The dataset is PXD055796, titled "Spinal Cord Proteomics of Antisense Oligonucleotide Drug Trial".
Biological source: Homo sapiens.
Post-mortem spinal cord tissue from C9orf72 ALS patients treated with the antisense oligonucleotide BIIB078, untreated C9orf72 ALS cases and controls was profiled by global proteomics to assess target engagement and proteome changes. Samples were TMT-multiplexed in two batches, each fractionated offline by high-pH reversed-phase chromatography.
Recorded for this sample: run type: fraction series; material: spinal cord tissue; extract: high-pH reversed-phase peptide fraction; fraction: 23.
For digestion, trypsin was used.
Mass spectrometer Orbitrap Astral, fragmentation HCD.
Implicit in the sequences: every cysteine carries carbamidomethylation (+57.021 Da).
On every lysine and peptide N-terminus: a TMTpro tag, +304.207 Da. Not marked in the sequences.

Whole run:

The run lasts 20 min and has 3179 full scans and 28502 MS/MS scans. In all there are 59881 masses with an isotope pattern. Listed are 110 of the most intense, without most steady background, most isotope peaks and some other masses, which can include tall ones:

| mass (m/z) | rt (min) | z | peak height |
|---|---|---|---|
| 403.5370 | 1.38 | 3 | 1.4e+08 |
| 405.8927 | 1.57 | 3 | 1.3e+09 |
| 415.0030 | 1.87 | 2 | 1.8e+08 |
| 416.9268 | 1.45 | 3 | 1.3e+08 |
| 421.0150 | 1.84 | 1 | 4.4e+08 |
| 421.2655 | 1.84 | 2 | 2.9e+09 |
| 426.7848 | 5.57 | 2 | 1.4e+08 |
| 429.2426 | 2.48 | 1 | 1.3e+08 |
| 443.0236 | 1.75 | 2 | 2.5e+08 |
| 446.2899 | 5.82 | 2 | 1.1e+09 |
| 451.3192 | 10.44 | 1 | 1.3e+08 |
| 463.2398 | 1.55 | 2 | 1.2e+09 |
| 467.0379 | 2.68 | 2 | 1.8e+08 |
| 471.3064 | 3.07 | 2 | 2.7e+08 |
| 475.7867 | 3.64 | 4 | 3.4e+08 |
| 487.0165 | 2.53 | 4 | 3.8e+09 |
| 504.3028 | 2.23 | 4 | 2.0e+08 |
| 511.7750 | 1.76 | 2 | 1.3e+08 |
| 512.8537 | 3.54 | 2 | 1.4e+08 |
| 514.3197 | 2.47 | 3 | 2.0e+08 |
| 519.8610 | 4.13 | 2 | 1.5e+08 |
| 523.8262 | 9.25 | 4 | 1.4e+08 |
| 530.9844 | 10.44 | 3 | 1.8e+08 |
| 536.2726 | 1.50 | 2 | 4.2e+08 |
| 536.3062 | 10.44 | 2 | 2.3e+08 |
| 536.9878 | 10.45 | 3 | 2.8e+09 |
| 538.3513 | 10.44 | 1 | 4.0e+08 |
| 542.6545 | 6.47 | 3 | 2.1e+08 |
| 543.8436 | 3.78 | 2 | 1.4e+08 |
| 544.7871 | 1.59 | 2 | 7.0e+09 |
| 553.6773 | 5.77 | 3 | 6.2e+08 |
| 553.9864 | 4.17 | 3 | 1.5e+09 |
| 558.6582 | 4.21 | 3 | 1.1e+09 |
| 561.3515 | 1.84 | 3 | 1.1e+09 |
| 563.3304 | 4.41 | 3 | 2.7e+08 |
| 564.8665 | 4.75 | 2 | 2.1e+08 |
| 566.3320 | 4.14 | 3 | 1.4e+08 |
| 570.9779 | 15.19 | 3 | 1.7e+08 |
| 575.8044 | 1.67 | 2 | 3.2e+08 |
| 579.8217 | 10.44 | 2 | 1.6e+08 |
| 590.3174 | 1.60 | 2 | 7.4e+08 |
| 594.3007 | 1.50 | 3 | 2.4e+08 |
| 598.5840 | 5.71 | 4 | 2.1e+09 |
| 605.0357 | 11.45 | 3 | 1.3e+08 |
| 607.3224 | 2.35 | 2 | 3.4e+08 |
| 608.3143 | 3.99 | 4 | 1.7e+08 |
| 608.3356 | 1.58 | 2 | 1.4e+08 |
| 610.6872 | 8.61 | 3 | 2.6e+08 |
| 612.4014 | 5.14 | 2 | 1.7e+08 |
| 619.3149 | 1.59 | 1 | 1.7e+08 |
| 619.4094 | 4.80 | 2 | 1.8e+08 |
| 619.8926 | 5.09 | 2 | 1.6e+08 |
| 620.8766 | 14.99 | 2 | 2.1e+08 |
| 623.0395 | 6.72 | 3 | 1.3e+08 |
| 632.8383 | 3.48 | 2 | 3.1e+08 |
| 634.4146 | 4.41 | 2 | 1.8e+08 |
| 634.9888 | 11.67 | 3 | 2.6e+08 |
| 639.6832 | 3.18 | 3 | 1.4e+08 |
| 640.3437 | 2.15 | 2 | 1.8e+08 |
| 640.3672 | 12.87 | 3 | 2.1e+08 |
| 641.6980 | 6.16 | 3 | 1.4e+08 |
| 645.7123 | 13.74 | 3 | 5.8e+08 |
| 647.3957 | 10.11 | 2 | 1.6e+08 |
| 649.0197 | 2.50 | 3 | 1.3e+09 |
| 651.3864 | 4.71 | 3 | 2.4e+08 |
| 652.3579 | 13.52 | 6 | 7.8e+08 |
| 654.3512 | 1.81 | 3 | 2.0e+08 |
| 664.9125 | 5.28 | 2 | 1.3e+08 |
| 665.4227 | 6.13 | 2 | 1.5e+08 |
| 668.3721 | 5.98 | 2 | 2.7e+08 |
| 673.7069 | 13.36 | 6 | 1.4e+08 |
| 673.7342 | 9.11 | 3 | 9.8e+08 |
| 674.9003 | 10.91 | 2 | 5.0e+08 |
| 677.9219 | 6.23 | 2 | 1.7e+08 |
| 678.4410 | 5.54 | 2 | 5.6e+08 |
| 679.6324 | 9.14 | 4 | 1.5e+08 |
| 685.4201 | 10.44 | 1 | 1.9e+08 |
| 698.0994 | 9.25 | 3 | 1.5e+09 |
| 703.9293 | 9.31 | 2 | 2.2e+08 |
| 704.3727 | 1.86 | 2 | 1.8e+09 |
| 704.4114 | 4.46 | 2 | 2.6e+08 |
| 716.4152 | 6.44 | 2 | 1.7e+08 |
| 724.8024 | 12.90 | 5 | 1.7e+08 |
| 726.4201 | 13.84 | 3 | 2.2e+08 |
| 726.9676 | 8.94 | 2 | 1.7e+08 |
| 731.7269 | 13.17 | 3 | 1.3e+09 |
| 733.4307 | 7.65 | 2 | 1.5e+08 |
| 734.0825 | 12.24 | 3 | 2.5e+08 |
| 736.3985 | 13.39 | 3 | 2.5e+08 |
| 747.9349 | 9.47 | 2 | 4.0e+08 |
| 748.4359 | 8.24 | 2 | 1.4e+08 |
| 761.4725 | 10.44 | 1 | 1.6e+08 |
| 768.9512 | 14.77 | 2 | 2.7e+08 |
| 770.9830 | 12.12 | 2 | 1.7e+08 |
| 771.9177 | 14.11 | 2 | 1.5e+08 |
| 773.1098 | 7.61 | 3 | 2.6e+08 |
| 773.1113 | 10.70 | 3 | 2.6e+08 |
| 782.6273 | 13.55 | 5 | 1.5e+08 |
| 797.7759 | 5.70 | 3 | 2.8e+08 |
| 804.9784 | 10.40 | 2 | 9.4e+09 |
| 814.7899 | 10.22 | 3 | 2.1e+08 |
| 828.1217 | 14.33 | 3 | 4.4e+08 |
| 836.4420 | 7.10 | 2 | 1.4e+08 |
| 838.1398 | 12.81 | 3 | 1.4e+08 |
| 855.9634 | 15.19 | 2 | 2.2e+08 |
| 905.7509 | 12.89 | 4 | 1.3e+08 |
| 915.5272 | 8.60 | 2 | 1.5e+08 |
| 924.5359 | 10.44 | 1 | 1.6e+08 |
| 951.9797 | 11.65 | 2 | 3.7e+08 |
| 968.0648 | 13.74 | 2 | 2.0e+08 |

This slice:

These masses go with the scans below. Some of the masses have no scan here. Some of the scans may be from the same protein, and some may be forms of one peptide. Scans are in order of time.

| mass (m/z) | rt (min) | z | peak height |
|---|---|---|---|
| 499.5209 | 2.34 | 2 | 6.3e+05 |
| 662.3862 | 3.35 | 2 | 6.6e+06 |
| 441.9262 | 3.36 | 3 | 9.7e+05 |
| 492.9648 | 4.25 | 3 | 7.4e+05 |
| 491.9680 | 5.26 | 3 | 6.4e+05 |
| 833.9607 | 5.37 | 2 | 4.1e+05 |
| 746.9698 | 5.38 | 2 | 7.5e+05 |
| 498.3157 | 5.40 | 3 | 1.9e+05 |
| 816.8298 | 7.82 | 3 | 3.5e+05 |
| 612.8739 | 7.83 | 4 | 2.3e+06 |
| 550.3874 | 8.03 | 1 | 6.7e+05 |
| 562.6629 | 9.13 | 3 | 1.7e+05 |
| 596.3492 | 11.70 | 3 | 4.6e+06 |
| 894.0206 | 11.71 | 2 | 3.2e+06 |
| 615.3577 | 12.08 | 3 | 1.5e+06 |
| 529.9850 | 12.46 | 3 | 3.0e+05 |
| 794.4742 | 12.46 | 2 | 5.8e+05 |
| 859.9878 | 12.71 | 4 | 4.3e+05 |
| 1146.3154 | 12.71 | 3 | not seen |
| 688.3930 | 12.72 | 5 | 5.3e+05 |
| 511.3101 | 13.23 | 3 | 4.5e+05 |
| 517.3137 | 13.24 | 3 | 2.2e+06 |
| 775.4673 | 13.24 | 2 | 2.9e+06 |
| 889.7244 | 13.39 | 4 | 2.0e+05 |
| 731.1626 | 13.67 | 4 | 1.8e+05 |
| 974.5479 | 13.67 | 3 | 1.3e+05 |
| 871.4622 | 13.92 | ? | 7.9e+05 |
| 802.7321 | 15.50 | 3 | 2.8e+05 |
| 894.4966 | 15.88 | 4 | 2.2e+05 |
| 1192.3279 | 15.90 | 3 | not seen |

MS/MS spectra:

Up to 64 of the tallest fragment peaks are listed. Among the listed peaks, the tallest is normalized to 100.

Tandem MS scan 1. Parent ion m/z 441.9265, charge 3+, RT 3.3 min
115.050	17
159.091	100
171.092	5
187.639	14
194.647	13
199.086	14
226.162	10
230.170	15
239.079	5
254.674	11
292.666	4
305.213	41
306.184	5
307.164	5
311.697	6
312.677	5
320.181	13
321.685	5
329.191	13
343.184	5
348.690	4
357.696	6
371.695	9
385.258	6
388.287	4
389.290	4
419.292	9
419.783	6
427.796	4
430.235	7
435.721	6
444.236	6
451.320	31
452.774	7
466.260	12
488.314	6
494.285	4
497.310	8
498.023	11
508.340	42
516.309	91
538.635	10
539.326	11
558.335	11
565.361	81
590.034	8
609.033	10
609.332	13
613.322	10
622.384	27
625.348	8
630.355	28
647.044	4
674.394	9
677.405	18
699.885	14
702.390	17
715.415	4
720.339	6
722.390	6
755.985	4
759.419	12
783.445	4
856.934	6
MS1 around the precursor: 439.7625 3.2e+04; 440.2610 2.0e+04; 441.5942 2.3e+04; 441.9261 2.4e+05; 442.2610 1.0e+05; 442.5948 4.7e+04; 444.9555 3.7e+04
Ion assignments: [(115.05, "internal GG"), (159.09, "imm W"), (226.16, "y1++"), (254.67, "y2++"), (305.21, "intact tag"), (311.70, "y4++"), (451.32, "y1"), (488.31, "a2"), (508.34, "y2"), (516.31, "b2"), (565.36, "y3"), (622.38, "y4"), (674.39, "a3"), (702.39, "b3"), (759.42, "b4")]
Candidate: PNWGGGK
Conf.: highly likely, 90%
Other candidates: none
From: Cysteine and glycine-rich protein 1 (CSRP1, P21291)

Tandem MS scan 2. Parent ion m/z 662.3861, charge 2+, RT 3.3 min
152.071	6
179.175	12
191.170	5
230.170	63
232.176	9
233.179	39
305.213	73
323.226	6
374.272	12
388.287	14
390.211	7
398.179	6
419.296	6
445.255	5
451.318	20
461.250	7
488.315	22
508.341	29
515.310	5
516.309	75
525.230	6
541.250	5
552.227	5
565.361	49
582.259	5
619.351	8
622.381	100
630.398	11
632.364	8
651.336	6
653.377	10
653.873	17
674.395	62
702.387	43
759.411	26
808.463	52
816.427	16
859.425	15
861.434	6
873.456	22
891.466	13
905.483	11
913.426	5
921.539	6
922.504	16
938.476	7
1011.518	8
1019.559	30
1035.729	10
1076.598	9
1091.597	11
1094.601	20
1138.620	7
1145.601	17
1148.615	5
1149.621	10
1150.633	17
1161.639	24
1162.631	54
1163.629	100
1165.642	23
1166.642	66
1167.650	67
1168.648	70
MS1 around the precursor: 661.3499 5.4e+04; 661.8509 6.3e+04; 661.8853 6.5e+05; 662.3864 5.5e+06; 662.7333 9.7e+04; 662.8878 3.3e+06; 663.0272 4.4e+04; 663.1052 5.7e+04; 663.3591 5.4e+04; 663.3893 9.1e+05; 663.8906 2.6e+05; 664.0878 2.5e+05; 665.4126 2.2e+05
Same neutral mass as scan 1, at another charge and at about the same time. The peaks in common include scan 1's b2, b3, b4, y1, y2, y3 and y4.
Ion assignments: [(305.21, "intact tag"), (374.27, "a1"), (451.32, "y1"), (488.32, "a2"), (508.34, "y2"), (516.31, "b2"), (565.36, "y3"), (622.38, "y4"), (653.38, "precursor-H2O++"), (653.87, "precursor-NH3++"), (674.40, "a3"), (702.39, "b3"), (759.41, "b4"), (808.46, "y5"), (816.43, "b5"), (873.46, "b6"), (905.48, "y6-NH3"), (922.50, "y6")]
Candidate: PNWGGGK
Conf.: almost certain, 99%
Other candidates: none
From: Cysteine and glycine-rich protein 1 (CSRP1, P21291)

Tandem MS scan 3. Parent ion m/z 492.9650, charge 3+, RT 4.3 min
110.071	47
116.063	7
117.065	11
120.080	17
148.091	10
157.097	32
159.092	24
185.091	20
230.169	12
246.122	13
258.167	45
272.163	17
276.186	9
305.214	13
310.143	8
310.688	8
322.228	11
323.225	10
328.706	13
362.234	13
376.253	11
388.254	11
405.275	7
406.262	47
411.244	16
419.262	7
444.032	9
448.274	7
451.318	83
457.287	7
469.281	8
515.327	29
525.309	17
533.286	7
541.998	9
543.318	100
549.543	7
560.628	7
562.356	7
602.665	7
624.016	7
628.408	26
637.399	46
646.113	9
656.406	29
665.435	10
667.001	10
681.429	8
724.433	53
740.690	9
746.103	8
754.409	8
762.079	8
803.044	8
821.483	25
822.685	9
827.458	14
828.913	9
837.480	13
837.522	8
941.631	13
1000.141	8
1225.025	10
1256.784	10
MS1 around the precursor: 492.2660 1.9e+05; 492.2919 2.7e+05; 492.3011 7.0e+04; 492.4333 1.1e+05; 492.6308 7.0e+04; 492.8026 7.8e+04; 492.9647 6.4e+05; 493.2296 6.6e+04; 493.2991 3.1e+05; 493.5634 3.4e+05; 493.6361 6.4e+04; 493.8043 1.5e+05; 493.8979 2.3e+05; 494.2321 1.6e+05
Ion assignments: [(110.07, "imm H"), (157.10, "internal PS-CO"), (159.09, "imm W"), (185.09, "internal PS"), (272.16, "b2++"), (305.21, "intact tag"), (310.69, "y2-NH3++"), (328.71, "b3++"), (406.26, "b1"), (411.24, "y4++"), (451.32, "y1"), (515.33, "a2"), (525.31, "b2-H2O"), (543.32, "b2"), (628.41, "a3"), (637.40, "y2"), (656.41, "b3"), (724.43, "y3"), (821.48, "y4")]
Candidate: THLPSWK
Conf.: almost certain, 99%
Other candidates: none
From: Zinc finger protein 22 (ZNF22, P17026)

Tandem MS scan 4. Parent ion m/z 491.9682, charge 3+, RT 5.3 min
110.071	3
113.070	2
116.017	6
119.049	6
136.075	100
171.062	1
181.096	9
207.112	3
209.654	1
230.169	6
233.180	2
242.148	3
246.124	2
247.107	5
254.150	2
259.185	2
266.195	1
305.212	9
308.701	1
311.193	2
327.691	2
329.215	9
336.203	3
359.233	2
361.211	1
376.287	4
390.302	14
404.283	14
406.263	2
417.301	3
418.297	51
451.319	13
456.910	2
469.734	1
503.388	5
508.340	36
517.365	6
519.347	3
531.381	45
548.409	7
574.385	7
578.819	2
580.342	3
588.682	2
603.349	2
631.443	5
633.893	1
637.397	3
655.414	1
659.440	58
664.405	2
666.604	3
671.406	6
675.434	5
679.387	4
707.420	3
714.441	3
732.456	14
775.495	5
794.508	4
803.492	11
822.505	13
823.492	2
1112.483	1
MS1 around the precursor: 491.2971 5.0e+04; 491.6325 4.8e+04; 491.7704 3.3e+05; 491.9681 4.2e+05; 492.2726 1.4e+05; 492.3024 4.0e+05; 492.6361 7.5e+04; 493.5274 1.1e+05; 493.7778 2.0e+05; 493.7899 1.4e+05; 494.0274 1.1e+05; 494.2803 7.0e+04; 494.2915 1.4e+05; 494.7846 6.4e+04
Ion assignments: [(136.08, "imm Y"), (305.21, "intact tag"), (327.69, "y3-NH3++"), (336.20, "y3++"), (376.29, "a1"), (404.28, "b1"), (451.32, "y1"), (508.34, "y2"), (517.37, "b2"), (574.39, "b3"), (671.41, "y3"), (675.43, "b4"), (714.44, "b5-H2O"), (732.46, "b5"), (775.50, "a6"), (803.49, "b6")]
Candidate: VLGTGAYGK
Conf.: almost certain, 99%
Other candidates: none
From: Ribosomal protein S6 kinase alpha-5 (RPS6KA5, O75582) (or a close relative)

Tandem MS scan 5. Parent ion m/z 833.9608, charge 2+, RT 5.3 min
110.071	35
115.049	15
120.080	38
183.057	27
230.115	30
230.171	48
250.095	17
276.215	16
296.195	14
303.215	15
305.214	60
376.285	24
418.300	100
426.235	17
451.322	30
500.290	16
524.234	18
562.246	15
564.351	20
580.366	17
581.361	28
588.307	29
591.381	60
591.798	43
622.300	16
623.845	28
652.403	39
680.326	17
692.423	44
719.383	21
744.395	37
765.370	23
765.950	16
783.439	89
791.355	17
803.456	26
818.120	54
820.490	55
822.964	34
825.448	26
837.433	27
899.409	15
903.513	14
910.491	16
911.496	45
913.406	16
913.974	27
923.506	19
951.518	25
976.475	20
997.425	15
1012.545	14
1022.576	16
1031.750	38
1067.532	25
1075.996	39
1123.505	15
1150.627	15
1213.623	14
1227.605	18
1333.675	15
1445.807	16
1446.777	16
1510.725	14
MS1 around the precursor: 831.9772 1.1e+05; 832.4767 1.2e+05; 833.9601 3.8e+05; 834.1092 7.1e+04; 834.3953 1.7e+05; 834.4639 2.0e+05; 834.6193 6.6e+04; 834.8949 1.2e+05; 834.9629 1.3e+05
Ion assignments: [(305.21, "intact tag"), (418.30, "b1"), (451.32, "y1"), (581.36, "b2"), (591.38, "y3-CH4SO"), (652.40, "b3"), (692.42, "y4-CH4SO"), (783.44, "b4"), (820.49, "y5-CH4SO"), (825.45, "precursor-NH3++"), (911.50, "b5"), (1012.55, "b6")]
Candidate: LYAMQTGM[Oxidation]K
Conf.: almost certain, 99%
Other candidates: none
From: Vacuolar protein sorting-associated protein VTA1 homolog (VTA1, Q9NP79)

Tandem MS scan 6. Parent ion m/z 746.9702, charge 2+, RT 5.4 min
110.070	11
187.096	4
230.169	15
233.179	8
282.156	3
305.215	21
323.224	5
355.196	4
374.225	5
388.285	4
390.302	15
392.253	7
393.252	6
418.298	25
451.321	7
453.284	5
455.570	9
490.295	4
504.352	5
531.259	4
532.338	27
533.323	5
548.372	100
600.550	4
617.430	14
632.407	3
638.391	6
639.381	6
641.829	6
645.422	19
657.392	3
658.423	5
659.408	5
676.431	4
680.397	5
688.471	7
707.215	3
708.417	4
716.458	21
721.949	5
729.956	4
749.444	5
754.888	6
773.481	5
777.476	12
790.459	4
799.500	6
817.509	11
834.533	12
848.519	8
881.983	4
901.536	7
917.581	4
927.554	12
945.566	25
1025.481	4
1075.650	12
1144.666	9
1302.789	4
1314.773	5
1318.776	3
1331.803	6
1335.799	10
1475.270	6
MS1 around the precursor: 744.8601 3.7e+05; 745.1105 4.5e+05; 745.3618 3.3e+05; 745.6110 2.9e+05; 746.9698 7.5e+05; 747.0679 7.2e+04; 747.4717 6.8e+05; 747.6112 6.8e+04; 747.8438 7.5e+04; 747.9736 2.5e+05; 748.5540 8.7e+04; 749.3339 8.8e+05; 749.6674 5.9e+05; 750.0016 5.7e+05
Ion assignments: [(305.22, "intact tag"), (390.30, "a1"), (418.30, "b1"), (451.32, "y1"), (504.35, "a2"), (532.34, "b2"), (548.37, "y2"), (617.43, "a3"), (645.42, "b3"), (658.42, "y3-H2O"), (659.41, "y3-NH3"), (676.43, "y3"), (688.47, "a4"), (716.46, "b4"), (777.48, "y4"), (799.50, "b5-H2O"), (817.51, "b5"), (848.52, "y5"), (927.55, "b6-H2O"), (945.57, "b6"), (1075.65, "y7")]
Candidate: INLATQPK
Conf.: almost certain, 99%
Other candidates: none
From: Integrin beta-4 (ITGB4, P16144)

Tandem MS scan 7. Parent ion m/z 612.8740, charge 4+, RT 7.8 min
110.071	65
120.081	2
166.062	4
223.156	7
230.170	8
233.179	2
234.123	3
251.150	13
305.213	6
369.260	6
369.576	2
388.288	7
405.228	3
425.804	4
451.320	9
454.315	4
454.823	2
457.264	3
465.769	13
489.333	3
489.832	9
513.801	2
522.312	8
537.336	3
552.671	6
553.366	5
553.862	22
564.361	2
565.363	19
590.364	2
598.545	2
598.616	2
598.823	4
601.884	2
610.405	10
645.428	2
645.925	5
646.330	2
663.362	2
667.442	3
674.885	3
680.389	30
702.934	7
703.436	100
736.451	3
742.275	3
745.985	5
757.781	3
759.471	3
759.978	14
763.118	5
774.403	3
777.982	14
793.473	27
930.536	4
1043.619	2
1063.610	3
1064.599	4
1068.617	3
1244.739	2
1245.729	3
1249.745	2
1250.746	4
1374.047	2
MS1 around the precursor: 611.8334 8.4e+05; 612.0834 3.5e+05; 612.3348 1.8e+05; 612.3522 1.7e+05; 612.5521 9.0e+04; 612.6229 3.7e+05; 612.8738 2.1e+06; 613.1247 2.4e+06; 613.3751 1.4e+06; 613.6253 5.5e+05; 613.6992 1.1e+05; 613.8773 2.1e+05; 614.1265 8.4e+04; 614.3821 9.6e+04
Ion assignments: [(110.07, "imm H"), (223.16, "internal LH-CO"), (251.15, "internal LH"), (305.21, "intact tag"), (369.26, "b1++"), (425.80, "b2++"), (451.32, "y1"), (454.32, "b3++"), (465.77, "y5++"), (489.83, "b4++"), (513.80, "y6-NH3++"), (522.31, "y6++"), (552.67, "b10+++"), (553.86, "b5++"), (565.36, "y2"), (590.36, "b11+++"), (601.88, "b6-NH3++"), (610.41, "b6++"), (645.93, "b7++"), (663.36, "y3-NH3"), (680.39, "y3"), (703.44, "b8++"), (759.98, "b9++"), (793.47, "y4"), (930.54, "y5"), (1043.62, "y6")]
Candidate: KLGAQLADLHLDNK
Conf.: almost certain, 99%
Other candidates: none
From: Ketosamine-3-kinase (FN3KRP, Q9HA64)

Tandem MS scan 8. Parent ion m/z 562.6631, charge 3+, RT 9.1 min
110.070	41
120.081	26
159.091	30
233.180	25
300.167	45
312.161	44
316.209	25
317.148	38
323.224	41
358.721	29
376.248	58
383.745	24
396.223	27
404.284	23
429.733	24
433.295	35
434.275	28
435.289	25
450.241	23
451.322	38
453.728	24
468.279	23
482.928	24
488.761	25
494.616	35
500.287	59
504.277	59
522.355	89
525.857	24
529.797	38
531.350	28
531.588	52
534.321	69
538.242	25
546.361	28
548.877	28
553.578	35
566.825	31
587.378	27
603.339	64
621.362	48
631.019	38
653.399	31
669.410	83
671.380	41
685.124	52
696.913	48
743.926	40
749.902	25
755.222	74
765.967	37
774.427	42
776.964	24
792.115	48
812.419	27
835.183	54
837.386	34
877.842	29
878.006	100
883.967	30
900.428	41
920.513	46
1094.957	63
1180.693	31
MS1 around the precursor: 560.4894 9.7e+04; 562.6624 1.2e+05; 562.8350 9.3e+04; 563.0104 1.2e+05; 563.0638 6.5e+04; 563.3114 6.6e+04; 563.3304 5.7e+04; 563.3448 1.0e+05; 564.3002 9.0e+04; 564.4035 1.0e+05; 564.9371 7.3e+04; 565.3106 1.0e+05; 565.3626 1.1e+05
Ion assignments: [(383.75, "y4++"), (435.29, "a2"), (451.32, "y1"), (522.36, "y2"), (534.32, "b3"), (603.34, "b4-H2O"), (621.36, "b4"), (653.40, "y3"), (920.51, "b7")]
Candidate: TGASLADIMAK
Conf.: almost certain, 99%
Other candidates: none
From: Large ribosomal subunit protein eL24 (RPL24, P83731)

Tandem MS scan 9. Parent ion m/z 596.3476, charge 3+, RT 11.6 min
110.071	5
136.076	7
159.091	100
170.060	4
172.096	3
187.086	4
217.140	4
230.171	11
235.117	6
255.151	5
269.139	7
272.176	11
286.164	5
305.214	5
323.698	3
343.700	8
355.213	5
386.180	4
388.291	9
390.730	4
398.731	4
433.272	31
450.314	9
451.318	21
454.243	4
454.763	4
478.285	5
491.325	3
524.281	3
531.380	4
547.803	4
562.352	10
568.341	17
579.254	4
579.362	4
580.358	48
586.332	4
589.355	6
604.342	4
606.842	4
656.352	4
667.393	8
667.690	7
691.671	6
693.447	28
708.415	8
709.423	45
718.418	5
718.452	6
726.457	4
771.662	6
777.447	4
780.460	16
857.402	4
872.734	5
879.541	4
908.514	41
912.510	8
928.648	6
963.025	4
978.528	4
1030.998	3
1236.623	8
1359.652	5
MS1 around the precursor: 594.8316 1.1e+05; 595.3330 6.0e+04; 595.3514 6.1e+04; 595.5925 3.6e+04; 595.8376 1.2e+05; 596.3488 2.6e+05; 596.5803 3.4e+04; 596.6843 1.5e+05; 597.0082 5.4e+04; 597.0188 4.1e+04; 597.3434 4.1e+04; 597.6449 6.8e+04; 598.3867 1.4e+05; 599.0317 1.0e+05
Ion assignments: [(136.08, "imm Y"), (159.09, "imm W"), (305.21, "intact tag"), (386.18, "internal AQW"), (433.27, "b1"), (451.32, "y1"), (562.35, "y2-H2O"), (568.34, "a2"), (580.36, "y2"), (693.45, "y3"), (709.42, "b3"), (780.46, "b4"), (879.54, "y4"), (908.51, "b5")]
Candidate: QYLAQWLEK
Conf.: almost certain, 99%
Other candidates: none
From: Signal transducer and activator of transcription 1-alpha/beta (STAT1, P42224)

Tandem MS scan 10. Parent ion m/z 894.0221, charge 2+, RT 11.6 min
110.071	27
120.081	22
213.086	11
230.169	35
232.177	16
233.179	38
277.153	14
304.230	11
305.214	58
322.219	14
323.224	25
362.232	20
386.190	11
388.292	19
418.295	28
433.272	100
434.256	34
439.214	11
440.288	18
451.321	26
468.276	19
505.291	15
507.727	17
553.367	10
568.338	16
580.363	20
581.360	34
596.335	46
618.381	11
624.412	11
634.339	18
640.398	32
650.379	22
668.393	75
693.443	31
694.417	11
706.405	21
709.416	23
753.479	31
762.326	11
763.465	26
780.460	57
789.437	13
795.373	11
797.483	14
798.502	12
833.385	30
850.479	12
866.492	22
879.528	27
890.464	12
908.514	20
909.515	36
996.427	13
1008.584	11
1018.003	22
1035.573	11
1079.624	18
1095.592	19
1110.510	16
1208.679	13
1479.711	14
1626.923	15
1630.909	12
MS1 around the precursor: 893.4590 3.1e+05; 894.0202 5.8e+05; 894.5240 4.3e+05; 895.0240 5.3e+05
The same neutral mass as scan 9, at another charge and at about the same time. The peaks in common include scan 9's b1, b3, b4, b5, y1, y2, y3 and y4.
Ion assignments: [(305.21, "intact tag"), (433.27, "b1"), (451.32, "y1"), (568.34, "a2"), (580.36, "y2"), (596.34, "b2"), (693.44, "y3"), (709.42, "b3"), (780.46, "b4"), (879.53, "y4"), (908.51, "b5")]
Candidate: QYLAQWLEK
Conf.: almost certain, 99%
Other candidates: none
From: Signal transducer and activator of transcription 1-alpha/beta (STAT1, P42224)

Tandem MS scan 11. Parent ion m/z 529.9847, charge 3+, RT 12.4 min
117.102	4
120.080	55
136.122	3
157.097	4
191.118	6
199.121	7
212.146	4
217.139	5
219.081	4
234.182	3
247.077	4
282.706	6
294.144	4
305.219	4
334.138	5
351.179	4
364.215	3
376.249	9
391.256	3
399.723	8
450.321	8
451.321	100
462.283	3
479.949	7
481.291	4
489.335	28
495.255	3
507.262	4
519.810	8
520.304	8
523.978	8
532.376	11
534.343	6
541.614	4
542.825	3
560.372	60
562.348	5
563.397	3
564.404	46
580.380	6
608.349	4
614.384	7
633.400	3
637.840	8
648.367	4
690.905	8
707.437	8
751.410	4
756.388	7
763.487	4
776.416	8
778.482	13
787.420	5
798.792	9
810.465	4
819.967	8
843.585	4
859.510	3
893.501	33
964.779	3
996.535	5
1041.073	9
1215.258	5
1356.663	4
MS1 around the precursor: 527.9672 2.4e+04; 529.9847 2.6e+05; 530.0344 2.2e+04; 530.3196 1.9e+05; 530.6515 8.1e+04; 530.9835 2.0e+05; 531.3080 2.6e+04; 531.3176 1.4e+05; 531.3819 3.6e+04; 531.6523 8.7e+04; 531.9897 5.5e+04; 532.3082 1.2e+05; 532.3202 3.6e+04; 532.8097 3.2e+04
Ion assignments: [(120.08, "imm F"), (282.71, "y2++"), (334.14, "internal FAD"), (376.25, "b1"), (451.32, "y1"), (489.34, "b2"), (523.98, "precursor-H2O+++"), (532.38, "a3"), (560.37, "b3"), (564.40, "y2"), (707.44, "b4"), (778.48, "b5"), (810.47, "y4"), (893.50, "b6")]
Candidate: AIAFADMLK
Conf.: almost certain, 99%
Other candidates: none
From: Tropomodulin-2 (TMOD2, Q9NZR1)

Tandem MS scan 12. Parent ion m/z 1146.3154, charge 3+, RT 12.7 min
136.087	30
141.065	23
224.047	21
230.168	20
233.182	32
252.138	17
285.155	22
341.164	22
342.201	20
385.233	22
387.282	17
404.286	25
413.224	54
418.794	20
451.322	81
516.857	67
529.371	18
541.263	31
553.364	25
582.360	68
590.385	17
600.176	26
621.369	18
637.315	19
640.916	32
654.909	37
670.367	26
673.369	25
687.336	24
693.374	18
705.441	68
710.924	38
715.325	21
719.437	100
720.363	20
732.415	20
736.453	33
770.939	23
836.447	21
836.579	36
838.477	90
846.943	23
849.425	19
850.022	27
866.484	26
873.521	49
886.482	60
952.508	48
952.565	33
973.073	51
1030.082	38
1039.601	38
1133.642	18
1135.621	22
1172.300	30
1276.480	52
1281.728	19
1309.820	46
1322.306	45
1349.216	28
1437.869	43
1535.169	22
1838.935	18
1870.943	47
Ion assignments: [(342.20, "internal VEI"), (404.29, "b1"), (418.79, "b2++"), (451.32, "y1"), (516.86, "b4++"), (541.26, "internal PTNVE"), (582.36, "y2"), (590.39, "b5++"), (654.91, "b6++"), (710.92, "b7-NH3++"), (719.44, "b7++"), (836.58, "b2"), (838.48, "y4"), (873.52, "b10++"), (1437.87, "b7")]
Candidate: VKPVFEEPPNPTNVEISLQQMK
Conf.: highly likely, 90%
Other candidates: none
From: Tropomodulin-2 (TMOD2, Q9NZR1)

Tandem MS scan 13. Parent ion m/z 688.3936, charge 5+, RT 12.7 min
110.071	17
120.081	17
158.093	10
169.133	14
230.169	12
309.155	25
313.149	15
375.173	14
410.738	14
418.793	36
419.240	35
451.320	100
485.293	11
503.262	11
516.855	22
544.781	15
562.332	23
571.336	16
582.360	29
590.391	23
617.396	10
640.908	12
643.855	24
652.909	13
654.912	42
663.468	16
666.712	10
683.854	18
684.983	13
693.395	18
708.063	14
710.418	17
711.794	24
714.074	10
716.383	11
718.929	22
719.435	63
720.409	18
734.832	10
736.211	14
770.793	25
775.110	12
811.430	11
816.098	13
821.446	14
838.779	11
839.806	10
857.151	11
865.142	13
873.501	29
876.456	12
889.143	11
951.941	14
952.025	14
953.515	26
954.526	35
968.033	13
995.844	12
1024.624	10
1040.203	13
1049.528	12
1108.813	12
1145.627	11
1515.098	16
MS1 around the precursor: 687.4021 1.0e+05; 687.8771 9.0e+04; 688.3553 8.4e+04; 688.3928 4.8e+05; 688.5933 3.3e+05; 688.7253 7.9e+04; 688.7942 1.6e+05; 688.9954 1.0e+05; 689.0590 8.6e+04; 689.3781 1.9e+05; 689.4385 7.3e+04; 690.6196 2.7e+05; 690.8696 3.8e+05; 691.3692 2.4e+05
Ion assignments: [(120.08, "imm F"), (309.16, "internal PPN"), (313.15, "internal NPT"), (418.79, "b2++"), (451.32, "y1"), (516.86, "b4++"), (582.36, "y2"), (590.39, "b5++"), (654.91, "b6++"), (693.40, "y3-NH3"), (710.42, "y3"), (719.44, "b7++"), (821.45, "y4-NH3"), (873.50, "b10++"), (952.03, "y14++")]
Candidate: VKPVFEEPPNPTNVEISLQQMK selected as M+1
Conf.: highly likely, 90%
Other candidates: none
From: Tropomodulin-2 (TMOD2, Q9NZR1)

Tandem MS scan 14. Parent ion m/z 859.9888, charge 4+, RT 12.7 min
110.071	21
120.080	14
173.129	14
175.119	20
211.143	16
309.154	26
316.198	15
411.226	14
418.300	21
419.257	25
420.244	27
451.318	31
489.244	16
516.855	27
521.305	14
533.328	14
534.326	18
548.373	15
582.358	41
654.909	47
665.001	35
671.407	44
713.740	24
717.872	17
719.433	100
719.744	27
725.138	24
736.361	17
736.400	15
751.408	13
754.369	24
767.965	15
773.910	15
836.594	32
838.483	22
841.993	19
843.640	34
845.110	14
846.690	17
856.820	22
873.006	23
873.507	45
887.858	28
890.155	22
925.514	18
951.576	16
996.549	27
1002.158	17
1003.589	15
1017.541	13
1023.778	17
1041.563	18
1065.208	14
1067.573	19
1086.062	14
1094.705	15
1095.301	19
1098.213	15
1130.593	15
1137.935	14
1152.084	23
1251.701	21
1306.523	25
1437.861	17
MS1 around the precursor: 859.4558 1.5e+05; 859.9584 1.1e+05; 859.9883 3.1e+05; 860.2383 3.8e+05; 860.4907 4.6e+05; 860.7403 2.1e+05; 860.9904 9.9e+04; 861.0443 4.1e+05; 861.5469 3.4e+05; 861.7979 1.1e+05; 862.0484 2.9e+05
Same neutral mass as scan 12, at another charge and at about the same time. The peaks in common include scan 12's b4++, b6++, b7, b7++, b10++, y1, y2 and y4.
Ion assignments: [(120.08, "imm F"), (309.15, "internal PPN"), (411.23, "y4-NH3++"), (451.32, "y1"), (516.86, "b4++"), (582.36, "y2"), (654.91, "b6++"), (719.43, "b7++"), (767.97, "b8++"), (836.59, "b2"), (838.48, "y4"), (873.51, "b10++"), (951.58, "y5"), (1437.86, "b7")]
Candidate: VKPVFEEPPNPTNVEISLQQMK
Conf.: highly likely, 90%
Other candidates: none
From: Tropomodulin-2 (TMOD2, Q9NZR1)

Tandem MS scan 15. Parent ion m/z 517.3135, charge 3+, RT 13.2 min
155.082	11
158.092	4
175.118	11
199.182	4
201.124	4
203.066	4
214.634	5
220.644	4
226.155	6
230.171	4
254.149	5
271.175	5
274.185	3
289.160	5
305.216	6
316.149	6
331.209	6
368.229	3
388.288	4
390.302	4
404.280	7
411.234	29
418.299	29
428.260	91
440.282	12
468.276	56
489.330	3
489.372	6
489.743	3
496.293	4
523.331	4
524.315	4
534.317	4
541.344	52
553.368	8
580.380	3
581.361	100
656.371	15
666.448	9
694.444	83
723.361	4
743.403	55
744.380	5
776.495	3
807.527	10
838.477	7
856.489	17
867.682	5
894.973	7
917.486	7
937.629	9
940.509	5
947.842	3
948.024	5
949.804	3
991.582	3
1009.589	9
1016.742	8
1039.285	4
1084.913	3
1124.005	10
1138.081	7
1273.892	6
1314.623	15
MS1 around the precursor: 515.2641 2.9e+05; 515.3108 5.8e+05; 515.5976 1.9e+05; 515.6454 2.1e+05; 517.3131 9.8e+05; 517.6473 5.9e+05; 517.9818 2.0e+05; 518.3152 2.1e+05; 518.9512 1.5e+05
Ion assignments: [(155.08, "internal PG"), (158.09, "y1-NH3"), (175.12, "y1"), (201.12, "internal LS"), (203.07, "internal SD"), (214.63, "y4++"), (254.15, "internal PGV"), (271.18, "y5++"), (274.19, "y2"), (305.22, "intact tag"), (316.15, "internal LSD"), (331.21, "y3"), (411.23, "y4-NH3"), (428.26, "y4"), (440.28, "a1"), (468.28, "b1"), (524.32, "y5-NH3"), (541.34, "y5"), (553.37, "a2"), (581.36, "b2"), (656.37, "y6"), (666.45, "a3"), (694.44, "b3"), (743.40, "y7"), (807.53, "b4"), (838.48, "y8-H2O"), (856.49, "y8"), (991.58, "b6-H2O"), (1009.59, "b6")]
Candidate: YLLLSDLPGVR
Conf.: almost certain, 99%
Other candidates: none
From: ATP synthase subunit s, mitochondrial (DMAC2L, Q99766)

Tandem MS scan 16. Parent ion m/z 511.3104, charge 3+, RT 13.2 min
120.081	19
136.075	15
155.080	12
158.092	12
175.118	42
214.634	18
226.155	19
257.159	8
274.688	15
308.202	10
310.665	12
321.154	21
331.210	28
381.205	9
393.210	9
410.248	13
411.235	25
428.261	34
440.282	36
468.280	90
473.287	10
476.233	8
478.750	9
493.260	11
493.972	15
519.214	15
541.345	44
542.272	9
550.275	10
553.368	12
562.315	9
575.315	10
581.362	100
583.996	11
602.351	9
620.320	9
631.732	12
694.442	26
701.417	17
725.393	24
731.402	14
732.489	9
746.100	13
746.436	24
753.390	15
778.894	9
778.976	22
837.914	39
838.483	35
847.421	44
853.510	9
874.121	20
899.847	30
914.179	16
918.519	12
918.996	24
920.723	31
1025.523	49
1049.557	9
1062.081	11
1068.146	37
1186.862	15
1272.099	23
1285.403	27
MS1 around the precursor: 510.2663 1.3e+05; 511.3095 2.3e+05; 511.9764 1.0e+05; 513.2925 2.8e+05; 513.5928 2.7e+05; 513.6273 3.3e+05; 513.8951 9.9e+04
Ion assignments: [(136.08, "imm Y"), (155.08, "internal PG"), (158.09, "y1-NH3"), (175.12, "y1"), (214.63, "y4++"), (257.16, "y2-NH3"), (331.21, "y3"), (410.25, "y4-H2O"), (411.24, "y4-NH3"), (428.26, "y4"), (440.28, "a1"), (468.28, "b1"), (541.35, "y5"), (553.37, "a2"), (581.36, "b2"), (694.44, "b3"), (725.39, "y7"), (838.48, "y8")]
Candidate: YLLLS[Dehydrated]DLPGVR
Conf.: about even, 50%
Other candidates: YLLLSD[Dehydrated]LPGVR [about even, 40%]
Positional isomers that this scan does not fully resolve.
From: ATP synthase subunit s, mitochondrial (DMAC2L, Q99766)

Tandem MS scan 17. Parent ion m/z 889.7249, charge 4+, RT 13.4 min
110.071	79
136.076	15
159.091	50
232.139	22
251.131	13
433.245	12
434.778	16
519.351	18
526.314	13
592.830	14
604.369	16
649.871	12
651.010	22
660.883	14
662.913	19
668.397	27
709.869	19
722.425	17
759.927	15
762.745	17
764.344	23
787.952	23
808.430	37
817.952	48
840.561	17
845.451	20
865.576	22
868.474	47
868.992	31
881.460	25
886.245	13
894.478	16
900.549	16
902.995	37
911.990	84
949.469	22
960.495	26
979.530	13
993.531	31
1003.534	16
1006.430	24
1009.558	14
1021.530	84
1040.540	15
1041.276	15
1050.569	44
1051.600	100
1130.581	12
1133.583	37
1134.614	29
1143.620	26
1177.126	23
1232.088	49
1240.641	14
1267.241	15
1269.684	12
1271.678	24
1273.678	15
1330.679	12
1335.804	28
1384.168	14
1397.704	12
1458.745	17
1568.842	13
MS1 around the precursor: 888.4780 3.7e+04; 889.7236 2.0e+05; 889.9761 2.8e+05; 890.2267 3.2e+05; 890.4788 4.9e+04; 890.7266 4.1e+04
Ion assignments: [(110.07, "imm H"), (136.08, "imm Y"), (159.09, "imm W"), (232.14, "y2"), (434.78, "b2++"), (604.37, "b5++"), (668.40, "b6++"), (817.95, "b9++"), (840.56, "a2"), (868.47, "b10++"), (903.00, "b11-H2O++"), (911.99, "b11++"), (993.53, "b12++"), (1003.53, "y9-H2O"), (1021.53, "y9"), (1134.61, "y10"), (1271.68, "y11"), (1335.80, "b6")]
Candidate: MKPEIQPSDTSYLWHIPLSYVTEGR
Conf.: highly likely, 90%
Other candidates: none
From: Leucyl-cystinyl aminopeptidase (LNPEP, Q9UIQ6)

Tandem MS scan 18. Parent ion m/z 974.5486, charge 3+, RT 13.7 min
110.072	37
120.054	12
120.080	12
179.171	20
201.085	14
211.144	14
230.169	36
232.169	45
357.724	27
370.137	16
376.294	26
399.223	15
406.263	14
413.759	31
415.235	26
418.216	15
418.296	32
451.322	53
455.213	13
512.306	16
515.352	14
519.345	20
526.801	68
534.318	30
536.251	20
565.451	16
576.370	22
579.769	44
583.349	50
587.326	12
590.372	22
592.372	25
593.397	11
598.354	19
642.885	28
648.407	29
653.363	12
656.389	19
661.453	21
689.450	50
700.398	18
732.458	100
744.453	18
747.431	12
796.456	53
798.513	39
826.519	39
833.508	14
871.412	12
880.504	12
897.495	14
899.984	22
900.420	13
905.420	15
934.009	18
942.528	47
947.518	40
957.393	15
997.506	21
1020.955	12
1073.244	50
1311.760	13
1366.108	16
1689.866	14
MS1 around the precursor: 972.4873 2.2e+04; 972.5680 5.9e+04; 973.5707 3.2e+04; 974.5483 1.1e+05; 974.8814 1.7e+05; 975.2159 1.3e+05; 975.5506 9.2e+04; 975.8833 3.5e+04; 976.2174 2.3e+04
Ion assignments: [(110.07, "imm H"), (120.08, "imm F"), (413.76, "b5++"), (451.32, "y1"), (526.80, "b7++"), (576.37, "b3"), (583.35, "b8++"), (598.35, "y2"), (661.45, "a4"), (689.45, "b4"), (700.40, "b10++"), (732.46, "y4-CH4SO"), (796.46, "y4"), (798.51, "a5"), (826.52, "b5"), (833.51, "y5-CH4SO"), (897.50, "y5"), (899.98, "b14++"), (947.52, "b15-H2O++")]
Candidate: GITLHPELFSIDNGLLTPTM[Oxidation]K
Conf.: almost certain, 99%
Other candidates: none
From: Long-chain-fatty-acid--CoA ligase 1 (ACSL1, P33121)

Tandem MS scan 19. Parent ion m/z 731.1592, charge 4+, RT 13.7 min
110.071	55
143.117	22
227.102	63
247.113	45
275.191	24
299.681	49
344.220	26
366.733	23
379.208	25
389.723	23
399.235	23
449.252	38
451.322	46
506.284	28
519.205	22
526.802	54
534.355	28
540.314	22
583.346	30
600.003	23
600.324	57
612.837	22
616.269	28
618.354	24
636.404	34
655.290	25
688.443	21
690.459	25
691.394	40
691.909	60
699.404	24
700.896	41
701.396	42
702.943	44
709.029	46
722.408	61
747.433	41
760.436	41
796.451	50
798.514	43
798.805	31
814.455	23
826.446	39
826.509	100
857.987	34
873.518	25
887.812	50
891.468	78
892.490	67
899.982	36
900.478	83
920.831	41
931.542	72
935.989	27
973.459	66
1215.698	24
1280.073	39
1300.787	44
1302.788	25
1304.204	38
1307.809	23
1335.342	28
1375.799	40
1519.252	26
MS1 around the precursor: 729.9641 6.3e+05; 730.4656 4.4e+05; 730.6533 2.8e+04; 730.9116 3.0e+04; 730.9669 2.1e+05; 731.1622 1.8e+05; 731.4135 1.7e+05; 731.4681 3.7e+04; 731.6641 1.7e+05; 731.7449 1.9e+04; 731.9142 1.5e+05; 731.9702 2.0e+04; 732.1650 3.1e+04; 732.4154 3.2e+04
Same neutral mass as scan 18, at another charge and at about the same time. The peaks in common include that scan's b5, b7++, b8++, b14++, y1 and y4.
Ion assignments: [(110.07, "imm H"), (299.68, "y2++"), (389.72, "y4-H2O++"), (449.25, "y5++"), (451.32, "y1"), (526.80, "b7++"), (534.36, "y2-CH4SO"), (583.35, "b8++"), (691.39, "b10-H2O++"), (699.40, "y3"), (796.45, "y4"), (798.51, "a5"), (814.46, "b12++"), (826.51, "b5"), (891.47, "b14-NH3++"), (899.98, "b14++")]
Candidate: GITLHPELFSIDNGLLTPTM[Oxidation]K
Conf.: almost certain, 99%
Other candidates: none
From: Long-chain-fatty-acid--CoA ligase 1 (ACSL1, P33121)

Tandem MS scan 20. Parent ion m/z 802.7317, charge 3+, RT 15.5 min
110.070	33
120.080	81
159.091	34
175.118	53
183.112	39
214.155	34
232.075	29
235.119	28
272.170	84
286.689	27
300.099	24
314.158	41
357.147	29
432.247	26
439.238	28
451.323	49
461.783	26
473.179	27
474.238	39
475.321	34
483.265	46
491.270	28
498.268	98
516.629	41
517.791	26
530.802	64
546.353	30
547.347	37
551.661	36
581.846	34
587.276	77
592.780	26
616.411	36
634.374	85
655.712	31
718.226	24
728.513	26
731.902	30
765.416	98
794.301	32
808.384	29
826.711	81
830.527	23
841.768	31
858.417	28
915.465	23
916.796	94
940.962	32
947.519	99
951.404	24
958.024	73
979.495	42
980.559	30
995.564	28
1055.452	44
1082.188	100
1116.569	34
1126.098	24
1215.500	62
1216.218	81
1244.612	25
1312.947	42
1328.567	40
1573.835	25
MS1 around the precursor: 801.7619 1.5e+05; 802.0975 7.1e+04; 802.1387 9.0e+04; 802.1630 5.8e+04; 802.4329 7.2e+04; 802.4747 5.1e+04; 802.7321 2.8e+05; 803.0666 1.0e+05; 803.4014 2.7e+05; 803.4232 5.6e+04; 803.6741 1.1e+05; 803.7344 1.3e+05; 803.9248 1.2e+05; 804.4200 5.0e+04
Ion assignments: [(120.08, "imm F"), (175.12, "y1"), (272.17, "y2"), (474.24, "internal SLIC"), (498.27, "y4"), (547.35, "b2"), (634.37, "b3"), (765.42, "b4"), (808.38, "y6"), (947.52, "b6-H2O"), (951.40, "y7-NH3"), (1055.45, "y8"), (1215.50, "y9"), (1328.57, "y10")]
Candidate: ELSMLSLICSCFYPEPR
Conf.: almost certain, 99%
Other candidates: none
From: Stathmin-2 (STMN2, Q93045)

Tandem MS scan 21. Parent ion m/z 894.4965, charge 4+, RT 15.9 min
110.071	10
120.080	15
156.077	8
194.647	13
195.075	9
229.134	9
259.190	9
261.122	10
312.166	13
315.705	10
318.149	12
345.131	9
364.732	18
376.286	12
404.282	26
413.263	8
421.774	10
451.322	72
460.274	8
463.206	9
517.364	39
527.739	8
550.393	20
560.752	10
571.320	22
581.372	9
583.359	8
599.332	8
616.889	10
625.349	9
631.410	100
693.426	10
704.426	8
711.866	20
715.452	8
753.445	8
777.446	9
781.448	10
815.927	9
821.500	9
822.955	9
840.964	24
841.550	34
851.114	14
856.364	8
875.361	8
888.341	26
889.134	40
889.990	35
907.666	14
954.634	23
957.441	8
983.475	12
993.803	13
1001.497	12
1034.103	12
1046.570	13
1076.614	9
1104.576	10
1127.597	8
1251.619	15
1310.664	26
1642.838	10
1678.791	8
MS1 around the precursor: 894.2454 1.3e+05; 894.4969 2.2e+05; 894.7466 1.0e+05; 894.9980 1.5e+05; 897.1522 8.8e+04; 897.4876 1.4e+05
Ion assignments: [(110.07, "imm H"), (120.08, "imm F"), (261.12, "internal PY"), (376.29, "a1"), (404.28, "b1"), (451.32, "y1"), (517.36, "b2"), (550.39, "y2"), (631.41, "b3"), (704.43, "y4-NH3"), (841.55, "b5"), (889.99, "precursor-NH3++++"), (954.63, "b6"), (1046.57, "b16++"), (1127.60, "y8"), (1310.66, "y21++"), (1642.84, "y12")]
Candidate: VLNPLLPYGPALIEHCLLEN[Deamidated]GFSGNVK selected as M+1
Conf.: more likely than not, 80%
Other candidates: VLNPLLPYGPALIEHCLLENGFSGN[Deamidated]VK selected as M+1 [less likely, 5%]
From: Ribosome quality control complex subunit NEMF (NEMF, O60524)

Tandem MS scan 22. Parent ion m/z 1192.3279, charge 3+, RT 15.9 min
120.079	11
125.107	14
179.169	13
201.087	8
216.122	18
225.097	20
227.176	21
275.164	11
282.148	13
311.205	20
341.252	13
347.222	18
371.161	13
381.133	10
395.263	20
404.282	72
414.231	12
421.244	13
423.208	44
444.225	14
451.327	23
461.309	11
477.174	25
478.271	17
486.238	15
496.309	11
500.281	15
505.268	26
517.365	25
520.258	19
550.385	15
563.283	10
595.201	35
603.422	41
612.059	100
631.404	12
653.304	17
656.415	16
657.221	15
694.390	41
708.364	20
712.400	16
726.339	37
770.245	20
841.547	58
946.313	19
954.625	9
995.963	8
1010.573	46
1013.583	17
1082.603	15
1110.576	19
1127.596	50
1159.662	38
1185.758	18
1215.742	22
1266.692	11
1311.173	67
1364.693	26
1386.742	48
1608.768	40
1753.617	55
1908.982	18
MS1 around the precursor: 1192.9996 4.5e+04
Ion assignments: [(120.08, "imm F"), (395.26, "internal PALI"), (404.28, "b1"), (517.37, "b2"), (550.39, "y2"), (631.40, "b3"), (841.55, "b5"), (954.63, "b6"), (1110.58, "y8-NH3"), (1127.60, "y8"), (1159.66, "b18++")]
Candidate: VLNPLLPYGPALIEHCLLENGFSGN[Deamidated]VK selected as M+1
Conf.: about even, 50%
Other candidates: VLNPLLPYGPALIEHCLLEN[Deamidated]GFSGNVK selected as M+1 [less likely, 30%]
From: Ribosome quality control complex subunit NEMF (NEMF, O60524), if the peptide is right

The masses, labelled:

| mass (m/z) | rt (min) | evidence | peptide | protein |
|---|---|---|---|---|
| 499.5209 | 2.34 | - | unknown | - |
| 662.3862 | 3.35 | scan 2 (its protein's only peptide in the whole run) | PNWGGGK | CSRP1 (rests on one peptide) |
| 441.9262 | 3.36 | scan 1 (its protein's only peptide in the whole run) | PNWGGGK | CSRP1 (rests on one peptide) |
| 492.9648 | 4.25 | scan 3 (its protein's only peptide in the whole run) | THLPSWK | ZNF22 (rests on one peptide) |
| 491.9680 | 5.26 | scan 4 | VLGTGAYGK | RPS6KA5 (or a close relative) |
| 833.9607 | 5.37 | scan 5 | LYAMQTGM[Oxidation]K | VTA1 |
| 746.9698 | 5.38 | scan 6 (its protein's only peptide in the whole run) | INLATQPK | ITGB4 (rests on one peptide) |
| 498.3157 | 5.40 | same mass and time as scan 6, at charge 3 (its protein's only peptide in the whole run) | INLATQPK | ITGB4 (rests on one peptide) |
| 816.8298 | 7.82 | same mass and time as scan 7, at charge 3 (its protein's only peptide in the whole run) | KLGAQLADLHLDNK | FN3KRP (rests on one peptide) |
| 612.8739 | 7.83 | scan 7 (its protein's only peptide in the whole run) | KLGAQLADLHLDNK | FN3KRP (rests on one peptide) |
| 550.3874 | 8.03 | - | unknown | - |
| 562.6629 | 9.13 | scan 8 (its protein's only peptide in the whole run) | TGASLADIMAK | RPL24 (rests on one peptide) |
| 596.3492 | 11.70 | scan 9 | QYLAQWLEK | STAT1 |
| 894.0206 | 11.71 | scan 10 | QYLAQWLEK | STAT1 |
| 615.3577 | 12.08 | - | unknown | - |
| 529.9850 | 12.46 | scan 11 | AIAFADMLK | TMOD2 |
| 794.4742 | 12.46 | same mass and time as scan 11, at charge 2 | AIAFADMLK | TMOD2 |
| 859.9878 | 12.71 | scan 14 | VKPVFEEPPNPTNVEISLQQMK | TMOD2 |
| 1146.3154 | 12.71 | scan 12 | VKPVFEEPPNPTNVEISLQQMK | TMOD2 |
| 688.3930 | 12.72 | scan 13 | VKPVFEEPPNPTNVEISLQQMK selected as M+1 | TMOD2 |
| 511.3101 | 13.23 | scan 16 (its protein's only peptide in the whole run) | YLLLS[Dehydrated]DLPGVR (site uncertain) | DMAC2L (rests on one peptide) |
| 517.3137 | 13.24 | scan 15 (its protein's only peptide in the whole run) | YLLLSDLPGVR | DMAC2L (rests on one peptide) |
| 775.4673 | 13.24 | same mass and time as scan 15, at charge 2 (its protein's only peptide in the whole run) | YLLLSDLPGVR | DMAC2L (rests on one peptide) |
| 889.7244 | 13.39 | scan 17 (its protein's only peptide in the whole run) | MKPEIQPSDTSYLWHIPLSYVTEGR | LNPEP (rests on one peptide) |
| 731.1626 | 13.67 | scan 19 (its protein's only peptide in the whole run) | GITLHPELFSIDNGLLTPTM[Oxidation]K | ACSL1 (rests on one peptide) |
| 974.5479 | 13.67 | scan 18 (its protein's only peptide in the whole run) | GITLHPELFSIDNGLLTPTM[Oxidation]K | ACSL1 (rests on one peptide) |
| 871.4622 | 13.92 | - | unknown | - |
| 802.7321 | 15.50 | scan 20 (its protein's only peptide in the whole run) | ELSMLSLICSCFYPEPR | STMN2 (rests on one peptide) |
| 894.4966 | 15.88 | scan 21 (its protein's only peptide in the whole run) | VLNPLLPYGPALIEHCLLEN[Deamidated]GFSGNVK selected as M+1 (uncertain) | NEMF (rests on one peptide) |
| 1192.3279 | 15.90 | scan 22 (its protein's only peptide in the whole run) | VLNPLLPYGPALIEHCLLENGFSGN[Deamidated]VK selected as M+1 (only a guess) | NEMF, if the peptide is right (rests on one peptide) |

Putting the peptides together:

- Scans 11, 12, 13 and 14: 2 peptides of Tropomodulin-2 (TMOD2, Q9NZR1). These scans cover residues 172-193 and 243-251 of its 351 residues.